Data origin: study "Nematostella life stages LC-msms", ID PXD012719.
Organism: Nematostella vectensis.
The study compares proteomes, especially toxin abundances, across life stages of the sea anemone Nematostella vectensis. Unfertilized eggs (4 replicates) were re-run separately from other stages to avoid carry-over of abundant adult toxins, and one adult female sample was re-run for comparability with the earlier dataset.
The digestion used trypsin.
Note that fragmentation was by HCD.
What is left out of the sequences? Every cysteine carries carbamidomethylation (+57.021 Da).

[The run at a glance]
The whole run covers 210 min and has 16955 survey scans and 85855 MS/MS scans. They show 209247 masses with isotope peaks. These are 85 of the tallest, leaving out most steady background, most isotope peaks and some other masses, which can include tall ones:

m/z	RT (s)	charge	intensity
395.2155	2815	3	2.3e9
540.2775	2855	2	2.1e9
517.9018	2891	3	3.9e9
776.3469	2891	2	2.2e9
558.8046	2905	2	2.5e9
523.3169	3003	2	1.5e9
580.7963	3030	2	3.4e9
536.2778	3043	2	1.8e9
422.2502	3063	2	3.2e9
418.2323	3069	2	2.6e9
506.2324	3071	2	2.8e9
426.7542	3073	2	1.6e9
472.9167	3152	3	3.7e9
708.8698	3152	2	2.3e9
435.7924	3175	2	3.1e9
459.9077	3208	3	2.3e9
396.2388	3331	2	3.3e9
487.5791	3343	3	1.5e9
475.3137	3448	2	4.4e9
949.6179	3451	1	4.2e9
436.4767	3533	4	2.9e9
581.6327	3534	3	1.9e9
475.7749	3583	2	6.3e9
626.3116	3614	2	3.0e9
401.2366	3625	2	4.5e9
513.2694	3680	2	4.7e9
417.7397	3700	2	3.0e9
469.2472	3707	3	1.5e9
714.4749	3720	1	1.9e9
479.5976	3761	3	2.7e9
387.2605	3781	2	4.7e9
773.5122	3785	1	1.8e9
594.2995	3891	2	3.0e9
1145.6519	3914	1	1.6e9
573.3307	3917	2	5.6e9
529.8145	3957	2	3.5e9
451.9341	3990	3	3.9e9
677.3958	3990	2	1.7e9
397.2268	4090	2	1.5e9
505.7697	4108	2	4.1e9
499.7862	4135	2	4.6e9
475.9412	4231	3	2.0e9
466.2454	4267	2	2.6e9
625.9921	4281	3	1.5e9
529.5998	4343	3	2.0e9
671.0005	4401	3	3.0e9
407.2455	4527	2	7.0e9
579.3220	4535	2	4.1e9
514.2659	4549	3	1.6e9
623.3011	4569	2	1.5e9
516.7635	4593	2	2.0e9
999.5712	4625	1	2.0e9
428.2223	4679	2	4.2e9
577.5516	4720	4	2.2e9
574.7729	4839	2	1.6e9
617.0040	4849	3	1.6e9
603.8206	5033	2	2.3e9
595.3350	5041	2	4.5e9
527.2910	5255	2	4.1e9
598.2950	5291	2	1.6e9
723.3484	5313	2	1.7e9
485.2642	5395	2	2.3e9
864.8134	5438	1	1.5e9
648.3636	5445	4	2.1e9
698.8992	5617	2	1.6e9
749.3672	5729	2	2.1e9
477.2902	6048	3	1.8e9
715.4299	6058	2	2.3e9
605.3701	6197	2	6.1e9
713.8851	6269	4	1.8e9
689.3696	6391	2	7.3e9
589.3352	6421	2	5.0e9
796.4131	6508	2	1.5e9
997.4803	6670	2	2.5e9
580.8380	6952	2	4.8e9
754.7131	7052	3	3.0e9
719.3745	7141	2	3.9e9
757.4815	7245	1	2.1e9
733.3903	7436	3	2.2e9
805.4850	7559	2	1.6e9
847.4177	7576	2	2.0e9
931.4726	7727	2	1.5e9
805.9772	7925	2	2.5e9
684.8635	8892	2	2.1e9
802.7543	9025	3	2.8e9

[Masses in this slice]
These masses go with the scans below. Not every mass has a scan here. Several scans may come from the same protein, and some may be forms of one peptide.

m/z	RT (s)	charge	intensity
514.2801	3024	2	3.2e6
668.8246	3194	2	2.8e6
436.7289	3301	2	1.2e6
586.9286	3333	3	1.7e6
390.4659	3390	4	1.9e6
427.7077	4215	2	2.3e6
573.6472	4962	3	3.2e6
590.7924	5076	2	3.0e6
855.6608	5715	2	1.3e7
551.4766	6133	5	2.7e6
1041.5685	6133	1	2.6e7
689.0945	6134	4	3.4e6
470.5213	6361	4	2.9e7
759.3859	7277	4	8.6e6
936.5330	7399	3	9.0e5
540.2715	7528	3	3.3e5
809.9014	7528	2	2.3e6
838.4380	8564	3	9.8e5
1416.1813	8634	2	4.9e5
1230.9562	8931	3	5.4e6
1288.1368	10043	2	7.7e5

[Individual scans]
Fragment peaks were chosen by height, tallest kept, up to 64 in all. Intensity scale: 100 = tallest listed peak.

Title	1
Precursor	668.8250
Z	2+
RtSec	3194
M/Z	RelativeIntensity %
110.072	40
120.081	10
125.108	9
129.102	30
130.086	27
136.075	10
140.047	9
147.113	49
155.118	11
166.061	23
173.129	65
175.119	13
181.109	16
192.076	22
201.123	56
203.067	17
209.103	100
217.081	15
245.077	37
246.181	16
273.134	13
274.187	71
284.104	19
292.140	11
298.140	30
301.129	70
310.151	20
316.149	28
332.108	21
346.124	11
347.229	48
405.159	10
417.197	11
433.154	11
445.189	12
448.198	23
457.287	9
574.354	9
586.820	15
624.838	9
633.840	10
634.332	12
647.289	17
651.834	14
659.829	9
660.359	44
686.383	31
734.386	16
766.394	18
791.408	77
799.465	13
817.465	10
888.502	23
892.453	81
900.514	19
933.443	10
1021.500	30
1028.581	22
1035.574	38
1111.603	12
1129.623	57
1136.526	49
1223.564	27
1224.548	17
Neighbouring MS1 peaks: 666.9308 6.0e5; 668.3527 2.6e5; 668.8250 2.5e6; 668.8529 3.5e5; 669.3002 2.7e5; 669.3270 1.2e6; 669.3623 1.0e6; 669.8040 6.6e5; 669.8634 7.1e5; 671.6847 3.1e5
Candidate peptides:
- LSDETGCNITVK (confidence 99%)
Source protein: Cysteine synthase 1 (NEMVEDRAFT_v1g118014, A7SH12)
Explained peaks: y1 (147.113) | y2 (246.181) | y3 (347.229) | y5 (574.354) | y6 (734.386) | y7 (791.408) | y8 (892.453) | y9 (1021.500) | y10 (1136.526) | y11 (1223.564) | b2 (201.123) | b3 (316.149) | b4 (445.189) | y1-H2O (129.102) | y1-NH3 (130.086) | b3-H2O (298.140) | a2 (173.129) | a4 (417.197) | int(SDE) (332.108) | int(DET) (346.124) | int(SDET) (433.154)
Likely co-fragmented peptide: AHTQTLPLSDVR [z=2] - y1 (175.119) | b2 (209.103) | y2 (274.187) | b3 (310.151) | y6 (686.383) | y7 (799.465) | y8 (900.514) | y10 (1129.623)

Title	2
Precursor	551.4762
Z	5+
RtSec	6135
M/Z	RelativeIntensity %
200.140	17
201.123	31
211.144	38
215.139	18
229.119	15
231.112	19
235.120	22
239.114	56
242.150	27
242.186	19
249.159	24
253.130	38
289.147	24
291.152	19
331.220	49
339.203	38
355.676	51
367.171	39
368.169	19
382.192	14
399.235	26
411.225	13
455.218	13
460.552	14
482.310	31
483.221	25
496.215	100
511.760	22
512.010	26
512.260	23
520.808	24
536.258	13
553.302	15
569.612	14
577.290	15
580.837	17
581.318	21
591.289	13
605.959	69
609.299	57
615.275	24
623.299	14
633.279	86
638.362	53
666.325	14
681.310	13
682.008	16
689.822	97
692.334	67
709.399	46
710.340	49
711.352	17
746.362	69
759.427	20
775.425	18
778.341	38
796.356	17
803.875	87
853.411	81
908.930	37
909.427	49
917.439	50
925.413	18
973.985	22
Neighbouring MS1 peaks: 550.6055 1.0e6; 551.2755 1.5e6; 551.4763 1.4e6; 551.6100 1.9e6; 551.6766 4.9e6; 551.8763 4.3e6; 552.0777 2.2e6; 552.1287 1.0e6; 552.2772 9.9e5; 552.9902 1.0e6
Candidate peptides:
- THQEITPLQVDILYHLCDMDRR (confidence 99%)
Source protein: EF-hand domain-containing protein (NEMVEDRAFT_v1g184535, A7S1I1)
Explained peaks: y2 (331.220) | y4 (577.290) | y4++ (289.147) | y7++ (483.221) | y8+++ (368.169) | y9++ (633.279) | y10++ (689.822) | y11++ (746.362) | y12++ (803.875) | y12+++ (536.258) | y13++ (853.411) | y14++ (917.439) | y15++ (973.985) | y16+++ (682.008) | b2 (239.114) | b3 (367.171) | b4 (496.215) | b5 (609.299) | b6 (710.340) | b6++ (355.676) | y10-NH3++ (681.310) | y14-NH3++ (908.930) | b5-H2O (591.289) | b6-H2O (692.334) | int(DI-CO) (201.123) | int(PL) (211.144) | int(IT) (215.139) | int(DI) (229.119) | int(LQ) (242.150) | int(PLQ) (339.203) | int(PLQVD) (553.302) | y14-NH3++ 13C (909.427)

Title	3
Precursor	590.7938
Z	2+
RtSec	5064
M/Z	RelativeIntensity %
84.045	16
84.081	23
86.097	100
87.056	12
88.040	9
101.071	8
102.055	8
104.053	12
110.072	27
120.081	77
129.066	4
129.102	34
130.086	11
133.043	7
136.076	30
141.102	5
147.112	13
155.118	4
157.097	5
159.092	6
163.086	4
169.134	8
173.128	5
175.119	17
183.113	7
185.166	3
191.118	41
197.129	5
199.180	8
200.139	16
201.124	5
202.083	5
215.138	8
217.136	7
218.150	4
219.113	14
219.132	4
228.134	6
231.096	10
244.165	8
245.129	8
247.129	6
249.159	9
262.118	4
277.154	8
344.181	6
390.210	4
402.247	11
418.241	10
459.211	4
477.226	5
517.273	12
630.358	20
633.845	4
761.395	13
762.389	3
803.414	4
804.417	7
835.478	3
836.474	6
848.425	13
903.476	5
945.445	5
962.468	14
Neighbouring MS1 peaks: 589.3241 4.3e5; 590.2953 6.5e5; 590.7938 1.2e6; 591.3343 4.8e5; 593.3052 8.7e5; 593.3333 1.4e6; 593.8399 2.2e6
Candidate peptides:
- AFNSMLDNIR (confidence 99%)
Source protein: EF-hand domain-containing protein (NEMVEDRAFT_v1g184535, A7S1I1)
Explained peaks: y1 (175.119) | y3 (402.247) | y4 (517.273) | y5 (630.358) | y6 (761.395) | y7 (848.425) | y8 (962.468) | b2 (219.113) | y8-NH3 (945.445) | a2 (191.118) | int(NI-CO) (200.139) | int(NS) (202.083) | int(NI) (228.134) | int(FN) (262.118) | immonium L/I (86.097) | immonium N (87.056) | immonium D (88.040) | immonium M (104.053) | immonium F (120.081)

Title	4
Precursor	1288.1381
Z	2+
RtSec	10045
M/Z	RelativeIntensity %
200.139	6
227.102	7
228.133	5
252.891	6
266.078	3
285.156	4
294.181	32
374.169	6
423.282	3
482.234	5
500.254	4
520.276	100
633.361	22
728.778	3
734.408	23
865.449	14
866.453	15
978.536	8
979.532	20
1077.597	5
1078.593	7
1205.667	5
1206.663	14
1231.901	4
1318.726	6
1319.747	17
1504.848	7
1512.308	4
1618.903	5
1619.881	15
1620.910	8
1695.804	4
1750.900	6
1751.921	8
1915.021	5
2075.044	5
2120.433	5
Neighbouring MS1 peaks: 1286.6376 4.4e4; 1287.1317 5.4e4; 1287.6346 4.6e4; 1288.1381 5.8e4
Candidate peptides:
- NLGNTCYMNSVLQVLMTLPEFK at M+3 (confidence 75%)
- NLGNTCYMN[Deamidated]SVLQVLMTLPEFK at M+2 (confidence 25%)
Source protein: Ubiquitin carboxyl-terminal hydrolase (NEMVEDRAFT_v1g78936, A7REZ3)
Explained peaks (top candidate): y2 (294.181) | y4 (520.276) | y5 (633.361) | y6 (734.408) | y7 (865.449) | y8 (978.536) | y9 (1077.597) | y10 (1205.667) | y13 (1504.848) | y14 (1618.903) | b2 (228.133) | b3 (285.156) | b5 (500.254) | y15-H2O++ (866.453) | b5-H2O (482.234) | a2 (200.139) | int(PE) (227.102) | int(PEF) (374.169) | y8 13C (979.532) | y9 13C (1078.593) | y10 13C (1206.663)

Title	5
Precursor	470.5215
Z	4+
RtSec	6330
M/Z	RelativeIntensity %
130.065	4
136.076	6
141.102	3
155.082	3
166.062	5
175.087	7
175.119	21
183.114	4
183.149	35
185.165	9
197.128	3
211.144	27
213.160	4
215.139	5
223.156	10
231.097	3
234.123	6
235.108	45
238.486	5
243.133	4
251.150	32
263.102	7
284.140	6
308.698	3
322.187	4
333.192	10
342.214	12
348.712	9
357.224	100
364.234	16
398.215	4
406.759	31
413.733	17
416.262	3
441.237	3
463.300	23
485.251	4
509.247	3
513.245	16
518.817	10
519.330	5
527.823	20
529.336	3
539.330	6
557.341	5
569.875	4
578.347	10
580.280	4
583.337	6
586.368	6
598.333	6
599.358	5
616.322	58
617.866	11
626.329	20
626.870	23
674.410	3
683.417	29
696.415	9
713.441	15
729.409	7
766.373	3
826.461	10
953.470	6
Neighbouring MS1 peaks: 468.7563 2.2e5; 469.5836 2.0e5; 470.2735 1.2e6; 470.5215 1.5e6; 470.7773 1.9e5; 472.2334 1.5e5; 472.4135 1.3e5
Candidate peptides:
- DFLHLPTEIVPATLRR at M+1 (confidence 90%)
Source protein: Plectin/eS10 N-terminal domain-containing protein (NEMVEDRAFT_v1g239161, A7RLM9)
Explained peaks: y1 (175.119) | y5++ (308.698) | y6 (713.441) | y6++ (357.224) | y6+++ (238.486) | y7++ (406.759) | y8++ (463.300) | y9++ (527.823) | y10++ (578.347) | y11++ (626.870) | y12++ (683.417) | y14+++ (539.330) | b2 (263.102) | b4 (513.245) | b5 (626.329) | b8 (953.470) | y5-NH3 (599.358) | y6-NH3 (696.415) | y6-NH3++ (348.712) | y9-H2O++ (518.817) | y11-H2O++ (617.866) | y12-H2O++ (674.410) | a2 (235.108) | a4 (485.251) | a5 (598.333) | int(LP-CO) (183.149) | int(IV-CO) (185.165) | int(VP) (197.128) | int(LP) (211.144) | int(IV) (213.160) | int(TL) (215.139) | int(LH-CO) (223.156) | int(TE) (231.097) | int(EI) (243.133) | int(LH) (251.150) | int(LHL) (364.234) | int(LPTE) (441.237)

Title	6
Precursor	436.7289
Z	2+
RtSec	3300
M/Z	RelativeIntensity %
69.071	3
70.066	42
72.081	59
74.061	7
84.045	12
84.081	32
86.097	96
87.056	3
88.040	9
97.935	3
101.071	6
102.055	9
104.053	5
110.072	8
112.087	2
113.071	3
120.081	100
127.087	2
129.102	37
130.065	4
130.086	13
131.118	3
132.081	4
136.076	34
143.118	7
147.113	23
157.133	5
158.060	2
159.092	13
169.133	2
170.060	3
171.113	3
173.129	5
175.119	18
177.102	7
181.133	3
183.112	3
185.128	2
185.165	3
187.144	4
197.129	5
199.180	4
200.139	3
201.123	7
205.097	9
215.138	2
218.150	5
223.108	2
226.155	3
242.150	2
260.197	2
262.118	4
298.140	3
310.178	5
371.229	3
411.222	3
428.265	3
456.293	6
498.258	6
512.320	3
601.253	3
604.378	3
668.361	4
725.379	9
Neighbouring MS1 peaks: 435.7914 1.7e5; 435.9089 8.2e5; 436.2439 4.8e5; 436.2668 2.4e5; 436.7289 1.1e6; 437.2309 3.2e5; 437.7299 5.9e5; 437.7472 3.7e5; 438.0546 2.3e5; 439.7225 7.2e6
Candidate peptides:
- FGGISTYK (confidence 99%)
Source protein: Purine nucleoside phosphorylase (NEMVEDRAFT_v1g120633, A7SJJ1)
Explained peaks: y1 (147.113) | y2 (310.178) | y3 (411.222) | y4 (498.258) | y6 (668.361) | y7 (725.379) | b2 (205.097) | b3 (262.118) | y1-H2O (129.102) | y1-NH3 (130.086) | a2 (177.102) | int(GI-CO) (143.118) | int(GI) (171.113) | int(IS-CO) (173.129) | int(IS-H2O) (183.112) | int(IS) (201.123) | immonium T (74.061) | immonium K-NH3 (84.081) | immonium L/I (86.097) | immonium F (120.081) | immonium Y (136.076)

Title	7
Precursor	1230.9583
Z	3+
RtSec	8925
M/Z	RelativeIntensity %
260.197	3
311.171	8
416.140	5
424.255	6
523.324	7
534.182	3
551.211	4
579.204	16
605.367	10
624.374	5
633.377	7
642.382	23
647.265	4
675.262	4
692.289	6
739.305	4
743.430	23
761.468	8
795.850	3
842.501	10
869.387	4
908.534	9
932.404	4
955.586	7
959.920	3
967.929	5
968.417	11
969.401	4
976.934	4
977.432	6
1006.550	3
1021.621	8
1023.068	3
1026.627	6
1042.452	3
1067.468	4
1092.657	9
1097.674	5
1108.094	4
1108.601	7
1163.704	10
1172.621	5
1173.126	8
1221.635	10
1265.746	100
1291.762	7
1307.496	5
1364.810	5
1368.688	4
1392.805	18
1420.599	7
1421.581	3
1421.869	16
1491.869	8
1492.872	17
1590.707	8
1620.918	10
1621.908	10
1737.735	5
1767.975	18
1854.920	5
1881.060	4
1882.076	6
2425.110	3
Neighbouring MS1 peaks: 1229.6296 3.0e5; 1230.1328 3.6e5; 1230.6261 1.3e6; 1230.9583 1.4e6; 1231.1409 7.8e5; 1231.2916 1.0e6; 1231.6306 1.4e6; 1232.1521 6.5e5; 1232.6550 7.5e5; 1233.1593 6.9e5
Candidate peptides:
- MYFADENGHNGALGLFGSAMLAGVPAAALVTPADVIK at M+2 (confidence 90%)
Source protein: EF-hand domain-containing protein (NEMVEDRAFT_v1g184535, A7S1I1)
Explained peaks: y2 (260.197) | y6 (642.382) | y7 (743.430) | y8 (842.501) | y9 (955.586) | y10 (1026.627) | y11 (1097.674) | y13 (1265.746) | y13++ (633.377) | y14 (1364.810) | y16 (1492.872) | b12 (1307.496) | b13 (1420.599) | b14++ (739.305) | b15 (1590.707) | b15++ (795.850) | b16++ (869.387) | b19++ (976.934) | b20++ (1042.452) | y6-H2O (624.374) | b18-H2O++ (932.404) | b19-H2O++ (967.929) | b19-NH3++ (968.417) | int(PAAA) (311.171) | int(DENG) (416.140) | int(PAAAL) (424.255) | int(PAAALV) (523.324) | b19++ 13C (977.432)

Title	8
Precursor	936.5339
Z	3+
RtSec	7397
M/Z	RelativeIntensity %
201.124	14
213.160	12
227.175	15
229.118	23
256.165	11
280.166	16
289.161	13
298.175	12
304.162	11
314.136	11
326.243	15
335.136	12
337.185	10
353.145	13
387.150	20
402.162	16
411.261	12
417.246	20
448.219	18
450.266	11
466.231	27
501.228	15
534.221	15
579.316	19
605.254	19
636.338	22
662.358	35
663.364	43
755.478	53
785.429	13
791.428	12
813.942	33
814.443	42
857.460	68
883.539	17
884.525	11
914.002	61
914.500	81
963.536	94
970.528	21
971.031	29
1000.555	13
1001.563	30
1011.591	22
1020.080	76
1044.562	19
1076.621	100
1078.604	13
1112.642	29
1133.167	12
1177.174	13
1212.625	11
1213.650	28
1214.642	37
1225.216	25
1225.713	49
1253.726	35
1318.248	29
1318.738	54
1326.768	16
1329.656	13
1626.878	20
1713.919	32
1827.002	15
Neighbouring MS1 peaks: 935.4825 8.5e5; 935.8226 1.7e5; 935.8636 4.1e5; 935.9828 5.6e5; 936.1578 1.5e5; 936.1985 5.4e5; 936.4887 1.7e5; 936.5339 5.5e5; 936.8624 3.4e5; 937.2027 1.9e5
Candidate peptides:
- AVEGPSILIVISGGGETLTQQPLKLER at M+2 (confidence 99%)
Source protein: Mannose-6-phosphate isomerase (NEMVEDRAFT_v1g169651, A7SEE9)
Explained peaks: y2 (304.162) | y3 (417.246) | y6 (755.478) | y7 (883.539) | y8 (1011.591) | y9 (1112.642) | y10 (1225.713) | y11 (1326.768) | y14++ (785.429) | y15 (1626.878) | y15++ (813.942) | y16 (1713.919) | y16++ (857.460) | y17 (1827.002) | y17++ (914.002) | y18++ (963.536) | y19++ (1020.080) | y20++ (1076.621) | y21++ (1133.167) | y23++ (1225.216) | y24++ (1253.726) | y25++ (1318.248) | b7-H2O (636.338) | int(SI) (201.124) | int(IV) (213.160) | int(IL) (227.175) | int(VE) (229.118) | int(PSI-H2O) (280.166) | int(PSI) (298.175) | int(LIV) (326.243) | int(PSIL) (411.261) | y15++ 13C (814.443) | y17++ 13C (914.500) | y25++ 13C (1318.738)

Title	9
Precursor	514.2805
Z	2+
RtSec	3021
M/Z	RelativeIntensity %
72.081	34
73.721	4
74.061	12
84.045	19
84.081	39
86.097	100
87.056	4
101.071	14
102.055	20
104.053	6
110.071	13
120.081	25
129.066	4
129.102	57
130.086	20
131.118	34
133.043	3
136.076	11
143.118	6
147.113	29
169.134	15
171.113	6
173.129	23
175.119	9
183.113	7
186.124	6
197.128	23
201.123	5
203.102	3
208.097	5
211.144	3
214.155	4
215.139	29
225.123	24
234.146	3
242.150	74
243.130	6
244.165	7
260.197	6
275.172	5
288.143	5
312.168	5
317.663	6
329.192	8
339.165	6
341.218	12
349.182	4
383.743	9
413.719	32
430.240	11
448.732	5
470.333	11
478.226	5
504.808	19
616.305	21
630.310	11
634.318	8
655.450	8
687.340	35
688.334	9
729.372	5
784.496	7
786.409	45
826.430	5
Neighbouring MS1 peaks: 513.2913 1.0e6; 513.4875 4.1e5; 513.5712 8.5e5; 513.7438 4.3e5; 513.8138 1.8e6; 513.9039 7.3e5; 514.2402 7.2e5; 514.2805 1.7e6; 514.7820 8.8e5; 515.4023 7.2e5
Candidate peptides:
- LQVAGETPGR (confidence 99%)
Source protein: EF-hand domain-containing protein (NEMVEDRAFT_v1g184535, A7S1I1)
Explained peaks: y1 (175.119) | y3 (329.192) | y4 (430.240) | y6 (616.305) | y7 (687.340) | y8 (786.409) | b2 (242.150) | b3 (341.218) | y3-NH3 (312.168) | y9-H2O++ (448.732) | b2-NH3 (225.123) | a2 (214.155) | immonium V (72.081) | immonium T (74.061) | immonium E-H2O (84.045) | immonium L/I (86.097) | immonium Q (101.071) | immonium E (102.055)

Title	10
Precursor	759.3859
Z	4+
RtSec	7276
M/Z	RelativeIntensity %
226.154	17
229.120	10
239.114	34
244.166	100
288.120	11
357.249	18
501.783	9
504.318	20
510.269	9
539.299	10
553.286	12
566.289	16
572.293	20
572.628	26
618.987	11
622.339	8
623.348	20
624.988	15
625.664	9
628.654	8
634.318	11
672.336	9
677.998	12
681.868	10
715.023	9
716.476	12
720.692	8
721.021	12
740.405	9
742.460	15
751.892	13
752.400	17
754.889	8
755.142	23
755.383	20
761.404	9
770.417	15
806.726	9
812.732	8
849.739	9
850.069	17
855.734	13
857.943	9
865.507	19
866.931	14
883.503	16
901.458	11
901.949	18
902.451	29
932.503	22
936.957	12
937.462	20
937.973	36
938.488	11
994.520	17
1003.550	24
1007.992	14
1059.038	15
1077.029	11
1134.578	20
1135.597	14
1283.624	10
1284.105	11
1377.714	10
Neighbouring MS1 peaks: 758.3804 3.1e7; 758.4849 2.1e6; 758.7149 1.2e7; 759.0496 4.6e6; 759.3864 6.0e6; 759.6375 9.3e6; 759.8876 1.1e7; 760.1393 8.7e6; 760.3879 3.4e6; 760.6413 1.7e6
Candidate peptides: unidentified

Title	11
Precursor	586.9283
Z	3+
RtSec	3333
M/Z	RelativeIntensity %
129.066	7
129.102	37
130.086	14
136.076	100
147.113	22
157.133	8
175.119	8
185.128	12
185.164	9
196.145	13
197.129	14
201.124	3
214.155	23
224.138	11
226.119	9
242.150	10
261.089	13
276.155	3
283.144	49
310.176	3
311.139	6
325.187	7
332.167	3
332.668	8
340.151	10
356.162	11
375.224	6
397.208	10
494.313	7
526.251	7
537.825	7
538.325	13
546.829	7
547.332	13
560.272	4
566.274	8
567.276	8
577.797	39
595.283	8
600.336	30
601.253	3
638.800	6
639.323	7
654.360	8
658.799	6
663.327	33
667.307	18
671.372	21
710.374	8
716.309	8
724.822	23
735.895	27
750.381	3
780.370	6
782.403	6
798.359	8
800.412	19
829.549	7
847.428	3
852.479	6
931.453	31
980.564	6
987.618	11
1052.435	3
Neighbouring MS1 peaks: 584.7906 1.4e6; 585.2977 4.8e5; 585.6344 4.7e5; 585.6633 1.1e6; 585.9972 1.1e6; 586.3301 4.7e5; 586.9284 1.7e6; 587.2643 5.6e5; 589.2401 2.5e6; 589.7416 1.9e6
Candidate peptides:
- YFDGSGGNNHALESYK (confidence 99%)
Source protein: Ubiquitin carboxyl-terminal hydrolase (NEMVEDRAFT_v1g78936, A7REZ3)
Explained peaks: y1 (147.113) | y2 (310.176) | y3 (397.208) | y4 (526.251) | y6 (710.374) | y7 (847.428) | y11++ (595.283) | y12++ (638.800) | y13++ (667.307) | y14++ (724.822) | y15++ (798.359) | b2 (311.139) | y1-H2O (129.102) | y1-NH3 (130.086) | y13-NH3++ (658.799) | a2 (283.144) | immonium Y (136.076)

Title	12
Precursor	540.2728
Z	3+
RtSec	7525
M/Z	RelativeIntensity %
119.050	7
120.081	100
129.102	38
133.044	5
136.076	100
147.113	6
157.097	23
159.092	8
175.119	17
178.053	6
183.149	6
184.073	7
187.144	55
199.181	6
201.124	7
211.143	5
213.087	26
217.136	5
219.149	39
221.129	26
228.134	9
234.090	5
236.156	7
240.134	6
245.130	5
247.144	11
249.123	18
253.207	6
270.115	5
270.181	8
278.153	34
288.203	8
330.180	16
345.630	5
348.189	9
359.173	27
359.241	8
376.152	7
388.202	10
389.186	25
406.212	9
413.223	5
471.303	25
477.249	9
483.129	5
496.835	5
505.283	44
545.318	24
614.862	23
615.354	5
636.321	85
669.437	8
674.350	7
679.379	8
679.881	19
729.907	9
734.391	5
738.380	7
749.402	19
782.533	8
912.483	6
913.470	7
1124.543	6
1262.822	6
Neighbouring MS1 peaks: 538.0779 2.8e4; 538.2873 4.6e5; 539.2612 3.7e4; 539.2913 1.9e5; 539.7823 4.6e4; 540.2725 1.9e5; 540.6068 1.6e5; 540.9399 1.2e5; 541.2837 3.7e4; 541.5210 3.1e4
Candidate peptides:
- FVTFPDYLMVQMK (confidence 99%)
Source protein: Ubiquitin carboxyl-terminal hydrolase (NEMVEDRAFT_v1g78936, A7REZ3)
Explained peaks: y1 (147.113) | y2 (278.153) | y3 (406.212) | y4 (505.283) | y5 (636.321) | y6 (749.402) | y7 (912.483) | y9 (1124.543) | b2 (247.144) | b3 (348.189) | y1-H2O (129.102) | y3-H2O (388.202) | y3-NH3 (389.186) | b3-H2O (330.180) | b4-H2O (477.249) | a2 (219.149) | int(VT) (201.124) | int(PD) (213.087) | int(FP-CO) (217.136) | int(TF-CO) (221.129) | int(VQ) (228.134) | int(FP) (245.130) | int(TF) (249.123) | int(MVQ) (359.173) | int(PDY) (376.152) | immonium F (120.081) | immonium Y (136.076)

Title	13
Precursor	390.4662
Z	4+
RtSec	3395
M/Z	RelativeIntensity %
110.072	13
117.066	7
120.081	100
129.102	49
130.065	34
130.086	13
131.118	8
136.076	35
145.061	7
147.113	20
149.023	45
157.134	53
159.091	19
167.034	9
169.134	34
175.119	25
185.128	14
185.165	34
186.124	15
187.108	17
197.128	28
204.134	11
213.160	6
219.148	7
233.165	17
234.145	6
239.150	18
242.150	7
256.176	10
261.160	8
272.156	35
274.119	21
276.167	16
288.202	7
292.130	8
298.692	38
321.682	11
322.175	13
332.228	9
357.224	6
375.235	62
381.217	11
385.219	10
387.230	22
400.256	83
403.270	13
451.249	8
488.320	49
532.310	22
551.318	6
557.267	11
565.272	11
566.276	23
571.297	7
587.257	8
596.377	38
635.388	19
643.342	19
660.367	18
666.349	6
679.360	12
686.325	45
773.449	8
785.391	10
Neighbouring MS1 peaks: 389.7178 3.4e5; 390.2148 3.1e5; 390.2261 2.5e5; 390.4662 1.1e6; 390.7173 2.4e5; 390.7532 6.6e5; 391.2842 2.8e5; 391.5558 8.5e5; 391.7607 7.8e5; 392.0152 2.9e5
Candidate peptides:
- VREWDVIQEAGKK at M+1 (confidence 98%)
Source protein: Ubiquitin carboxyl-terminal hydrolase (NEMVEDRAFT_v1g78936, A7REZ3)
Explained peaks: y1 (147.113) | y3 (332.228) | y4 (403.270) | y5 (532.310) | y6 (660.367) | y7 (773.449) | y7++ (387.230) | b2 (256.176) | b3 (385.219) | b4 (571.297) | b5 (686.325) | b6 (785.391) | y1-H2O (129.102) | y1-NH3 (130.086) | y6-NH3 (643.342) | y6-H2O++ (321.682) | y6-NH3++ (322.175) | b2-NH3 (239.150) | b2-NH3++ (120.081) | a3 (357.224) | int(REWD) (587.257) | immonium W (159.091)

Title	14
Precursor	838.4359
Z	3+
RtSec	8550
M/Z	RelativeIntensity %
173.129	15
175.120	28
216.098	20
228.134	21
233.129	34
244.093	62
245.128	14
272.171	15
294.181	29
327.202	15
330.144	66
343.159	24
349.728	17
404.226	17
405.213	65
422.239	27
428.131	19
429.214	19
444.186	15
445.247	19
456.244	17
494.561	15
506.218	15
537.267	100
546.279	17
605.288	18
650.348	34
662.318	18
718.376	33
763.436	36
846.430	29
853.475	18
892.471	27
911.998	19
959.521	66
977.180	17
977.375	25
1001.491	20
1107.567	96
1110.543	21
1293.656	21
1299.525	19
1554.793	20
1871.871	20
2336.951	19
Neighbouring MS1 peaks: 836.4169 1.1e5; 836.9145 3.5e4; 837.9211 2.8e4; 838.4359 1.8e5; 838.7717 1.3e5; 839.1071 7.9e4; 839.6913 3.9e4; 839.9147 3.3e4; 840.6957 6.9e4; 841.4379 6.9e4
Candidate peptides: unassigned

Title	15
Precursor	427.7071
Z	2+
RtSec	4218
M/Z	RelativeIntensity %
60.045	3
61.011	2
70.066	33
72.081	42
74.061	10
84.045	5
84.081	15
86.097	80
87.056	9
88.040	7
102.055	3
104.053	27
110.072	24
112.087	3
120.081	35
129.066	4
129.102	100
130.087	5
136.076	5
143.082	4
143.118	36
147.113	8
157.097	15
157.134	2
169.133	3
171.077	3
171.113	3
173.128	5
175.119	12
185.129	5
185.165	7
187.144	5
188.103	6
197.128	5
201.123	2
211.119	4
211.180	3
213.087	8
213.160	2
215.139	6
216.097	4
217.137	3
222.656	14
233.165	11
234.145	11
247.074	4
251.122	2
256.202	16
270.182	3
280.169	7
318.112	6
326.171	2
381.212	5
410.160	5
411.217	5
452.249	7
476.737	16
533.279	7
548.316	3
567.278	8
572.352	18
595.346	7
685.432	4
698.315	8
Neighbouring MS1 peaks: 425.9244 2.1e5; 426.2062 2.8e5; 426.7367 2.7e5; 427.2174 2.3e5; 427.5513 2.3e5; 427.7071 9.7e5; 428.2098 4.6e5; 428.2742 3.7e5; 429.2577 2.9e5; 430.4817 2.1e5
Candidate peptides:
- GVMDAFSK (confidence 99%)
Source protein: EF-hand domain-containing protein (NEMVEDRAFT_v1g184535, A7S1I1)
Explained peaks: y1 (147.113) | y2 (234.145) | y3 (381.212) | y4 (452.249) | y5 (567.278) | y6 (698.315) | b2 (157.097) | y1-NH3 (130.087) | a2 (129.102) | int(MDA) (318.112) | immonium S (60.045) | immonium V (72.081) | immonium K-NH3 (84.081) | immonium D (88.040) | immonium M (104.053) | immonium F (120.081)

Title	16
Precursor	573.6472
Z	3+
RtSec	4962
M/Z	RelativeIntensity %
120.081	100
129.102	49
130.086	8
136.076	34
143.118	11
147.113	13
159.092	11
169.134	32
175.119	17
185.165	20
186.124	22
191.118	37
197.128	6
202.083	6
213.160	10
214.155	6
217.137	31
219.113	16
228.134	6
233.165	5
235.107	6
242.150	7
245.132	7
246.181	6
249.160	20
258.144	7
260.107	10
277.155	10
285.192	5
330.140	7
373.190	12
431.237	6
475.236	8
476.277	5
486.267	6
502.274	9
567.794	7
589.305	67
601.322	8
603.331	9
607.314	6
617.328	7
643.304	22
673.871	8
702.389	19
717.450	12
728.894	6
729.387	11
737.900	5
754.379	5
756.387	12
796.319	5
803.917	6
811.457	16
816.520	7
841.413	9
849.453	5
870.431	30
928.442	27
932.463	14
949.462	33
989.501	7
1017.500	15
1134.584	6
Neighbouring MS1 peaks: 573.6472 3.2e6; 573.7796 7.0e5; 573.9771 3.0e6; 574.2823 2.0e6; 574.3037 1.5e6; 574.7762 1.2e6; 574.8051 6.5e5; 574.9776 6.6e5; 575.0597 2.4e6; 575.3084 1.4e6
Candidate peptides:
- IMQLVGKPSDDFLQK (confidence 90%)
Source protein: mitogen-activated protein kinase (NEMVEDRAFT_v1g180219, A7RNM4)
Explained peaks: y1 (147.113) | y8 (949.462) | y8++ (475.236) | y10 (1134.584) | y10++ (567.794) | y11++ (617.328) | y12++ (673.871) | y13++ (737.900) | b2 (245.132) | b3 (373.190) | y1-H2O (129.102) | y1-NH3 (130.086) | y2-NH3 (258.144) | y13-H2O++ (728.894) | y13-NH3++ (729.387) | a2 (217.137) | int(VGK) (285.192) | immonium F (120.081)
Likely co-fragmented peptide: RLDEELNFISAQQR [z=3] - y1 (175.119) | y3 (431.237) | y4 (502.274) | y5 (589.305) | b5 (643.304) | y6 (702.389) | b6 (756.387) | y7 (849.453) | b7 (870.431) | b8 (1017.500)

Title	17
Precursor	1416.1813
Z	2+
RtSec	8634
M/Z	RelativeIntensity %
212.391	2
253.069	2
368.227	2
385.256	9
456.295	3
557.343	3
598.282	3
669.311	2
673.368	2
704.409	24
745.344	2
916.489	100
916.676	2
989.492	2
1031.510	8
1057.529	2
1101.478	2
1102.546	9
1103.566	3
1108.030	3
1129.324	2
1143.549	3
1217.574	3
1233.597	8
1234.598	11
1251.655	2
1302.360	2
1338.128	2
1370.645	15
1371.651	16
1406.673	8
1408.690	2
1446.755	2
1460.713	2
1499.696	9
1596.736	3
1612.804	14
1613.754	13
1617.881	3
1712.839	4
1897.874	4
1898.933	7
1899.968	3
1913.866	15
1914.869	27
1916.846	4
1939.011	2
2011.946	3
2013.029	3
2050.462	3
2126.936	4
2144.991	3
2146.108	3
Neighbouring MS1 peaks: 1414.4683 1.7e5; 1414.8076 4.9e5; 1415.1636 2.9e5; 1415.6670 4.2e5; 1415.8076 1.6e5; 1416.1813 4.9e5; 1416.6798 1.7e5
Candidate peptides:
- GVGTTEAAMNWVLEHMADPDFTAPLR at M+2 (confidence 90%)
Source protein: Ubiquitin carboxyl-terminal hydrolase (NEMVEDRAFT_v1g78936, A7REZ3)
Explained peaks: y3 (385.256) | y4 (456.295) | y5 (557.343) | y6 (704.409) | y8 (916.489) | y9 (1031.510) | y10 (1102.546) | y11 (1233.597) | y12 (1370.645) | y13 (1499.696) | y14 (1612.804) | y17 (2011.946) | b12 (1217.574) | b15 (1596.736) | b18 (1913.866) | y3-NH3 (368.227) | b7-H2O (598.282) | b8-H2O (669.311) | b11-NH3 (1101.478) | precursor-NH3++ (1406.673) | y11 13C (1234.598) | y12 13C (1371.651) | b18 13C (1914.869)

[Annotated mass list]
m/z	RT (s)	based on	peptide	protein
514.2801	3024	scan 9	LQVAGETPGR	EF-hand domain-containing protein (A7S1I1)
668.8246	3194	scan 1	LSDETGCNITVK	Cysteine synthase 1 (A7SH12)
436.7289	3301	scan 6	FGGISTYK	Purine nucleoside phosphorylase (A7SJJ1)
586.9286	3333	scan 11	YFDGSGGNNHALESYK	Ubiquitin carboxyl-terminal hydrolase (A7REZ3)
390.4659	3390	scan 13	VREWDVIQEAGKK at M+1	Ubiquitin carboxyl-terminal hydrolase (A7REZ3)
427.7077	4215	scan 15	GVMDAFSK	EF-hand domain-containing protein (A7S1I1)
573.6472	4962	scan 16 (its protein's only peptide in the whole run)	IMQLVGKPSDDFLQK	mitogen-activated protein kinase (A7RNM4) (rests on one peptide)
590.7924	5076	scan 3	AFNSMLDNIR	EF-hand domain-containing protein (A7S1I1)
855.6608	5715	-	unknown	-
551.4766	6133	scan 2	THQEITPLQVDILYHLCDMDRR	EF-hand domain-containing protein (A7S1I1)
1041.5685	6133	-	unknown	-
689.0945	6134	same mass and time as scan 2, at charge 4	THQEITPLQVDILYHLCDMDRR	EF-hand domain-containing protein (A7S1I1)
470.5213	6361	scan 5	DFLHLPTEIVPATLRR at M+1	Plectin/eS10 N-terminal domain-containing protein (A7RLM9)
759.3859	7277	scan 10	unknown	-
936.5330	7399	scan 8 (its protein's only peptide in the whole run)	AVEGPSILIVISGGGETLTQQPLKLER at M+2	Mannose-6-phosphate isomerase (A7SEE9) (rests on one peptide)
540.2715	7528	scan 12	FVTFPDYLMVQMK	Ubiquitin carboxyl-terminal hydrolase (A7REZ3)
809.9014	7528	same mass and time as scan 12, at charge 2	FVTFPDYLMVQMK	Ubiquitin carboxyl-terminal hydrolase (A7REZ3)
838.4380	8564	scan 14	unknown	-
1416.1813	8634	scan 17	GVGTTEAAMNWVLEHMADPDFTAPLR at M+2	Ubiquitin carboxyl-terminal hydrolase (A7REZ3)
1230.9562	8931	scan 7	MYFADENGHNGALGLFGSAMLAGVPAAALVTPADVIK at M+2	EF-hand domain-containing protein (A7S1I1)
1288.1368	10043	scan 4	NLGNTCYMNSVLQVLMTLPEFK at M+3 (uncertain)	Ubiquitin carboxyl-terminal hydrolase (A7REZ3)

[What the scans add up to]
- Scans 2, 3, 7, 9 and 15: 5 peptides of EF-hand domain-containing protein (NEMVEDRAFT_v1g184535, A7S1I1). These scans cover residues 247-256, 285-306, 472-481, 524-560 and 576-583 of its 694 residues.
- Scans 4, 11, 12, 13 and 17: 5 peptides of Ubiquitin carboxyl-terminal hydrolase (NEMVEDRAFT_v1g78936, A7REZ3). These scans cover residues 197-212, 278-290, 304-325, 536-548 and 625-650 of its 783 residues.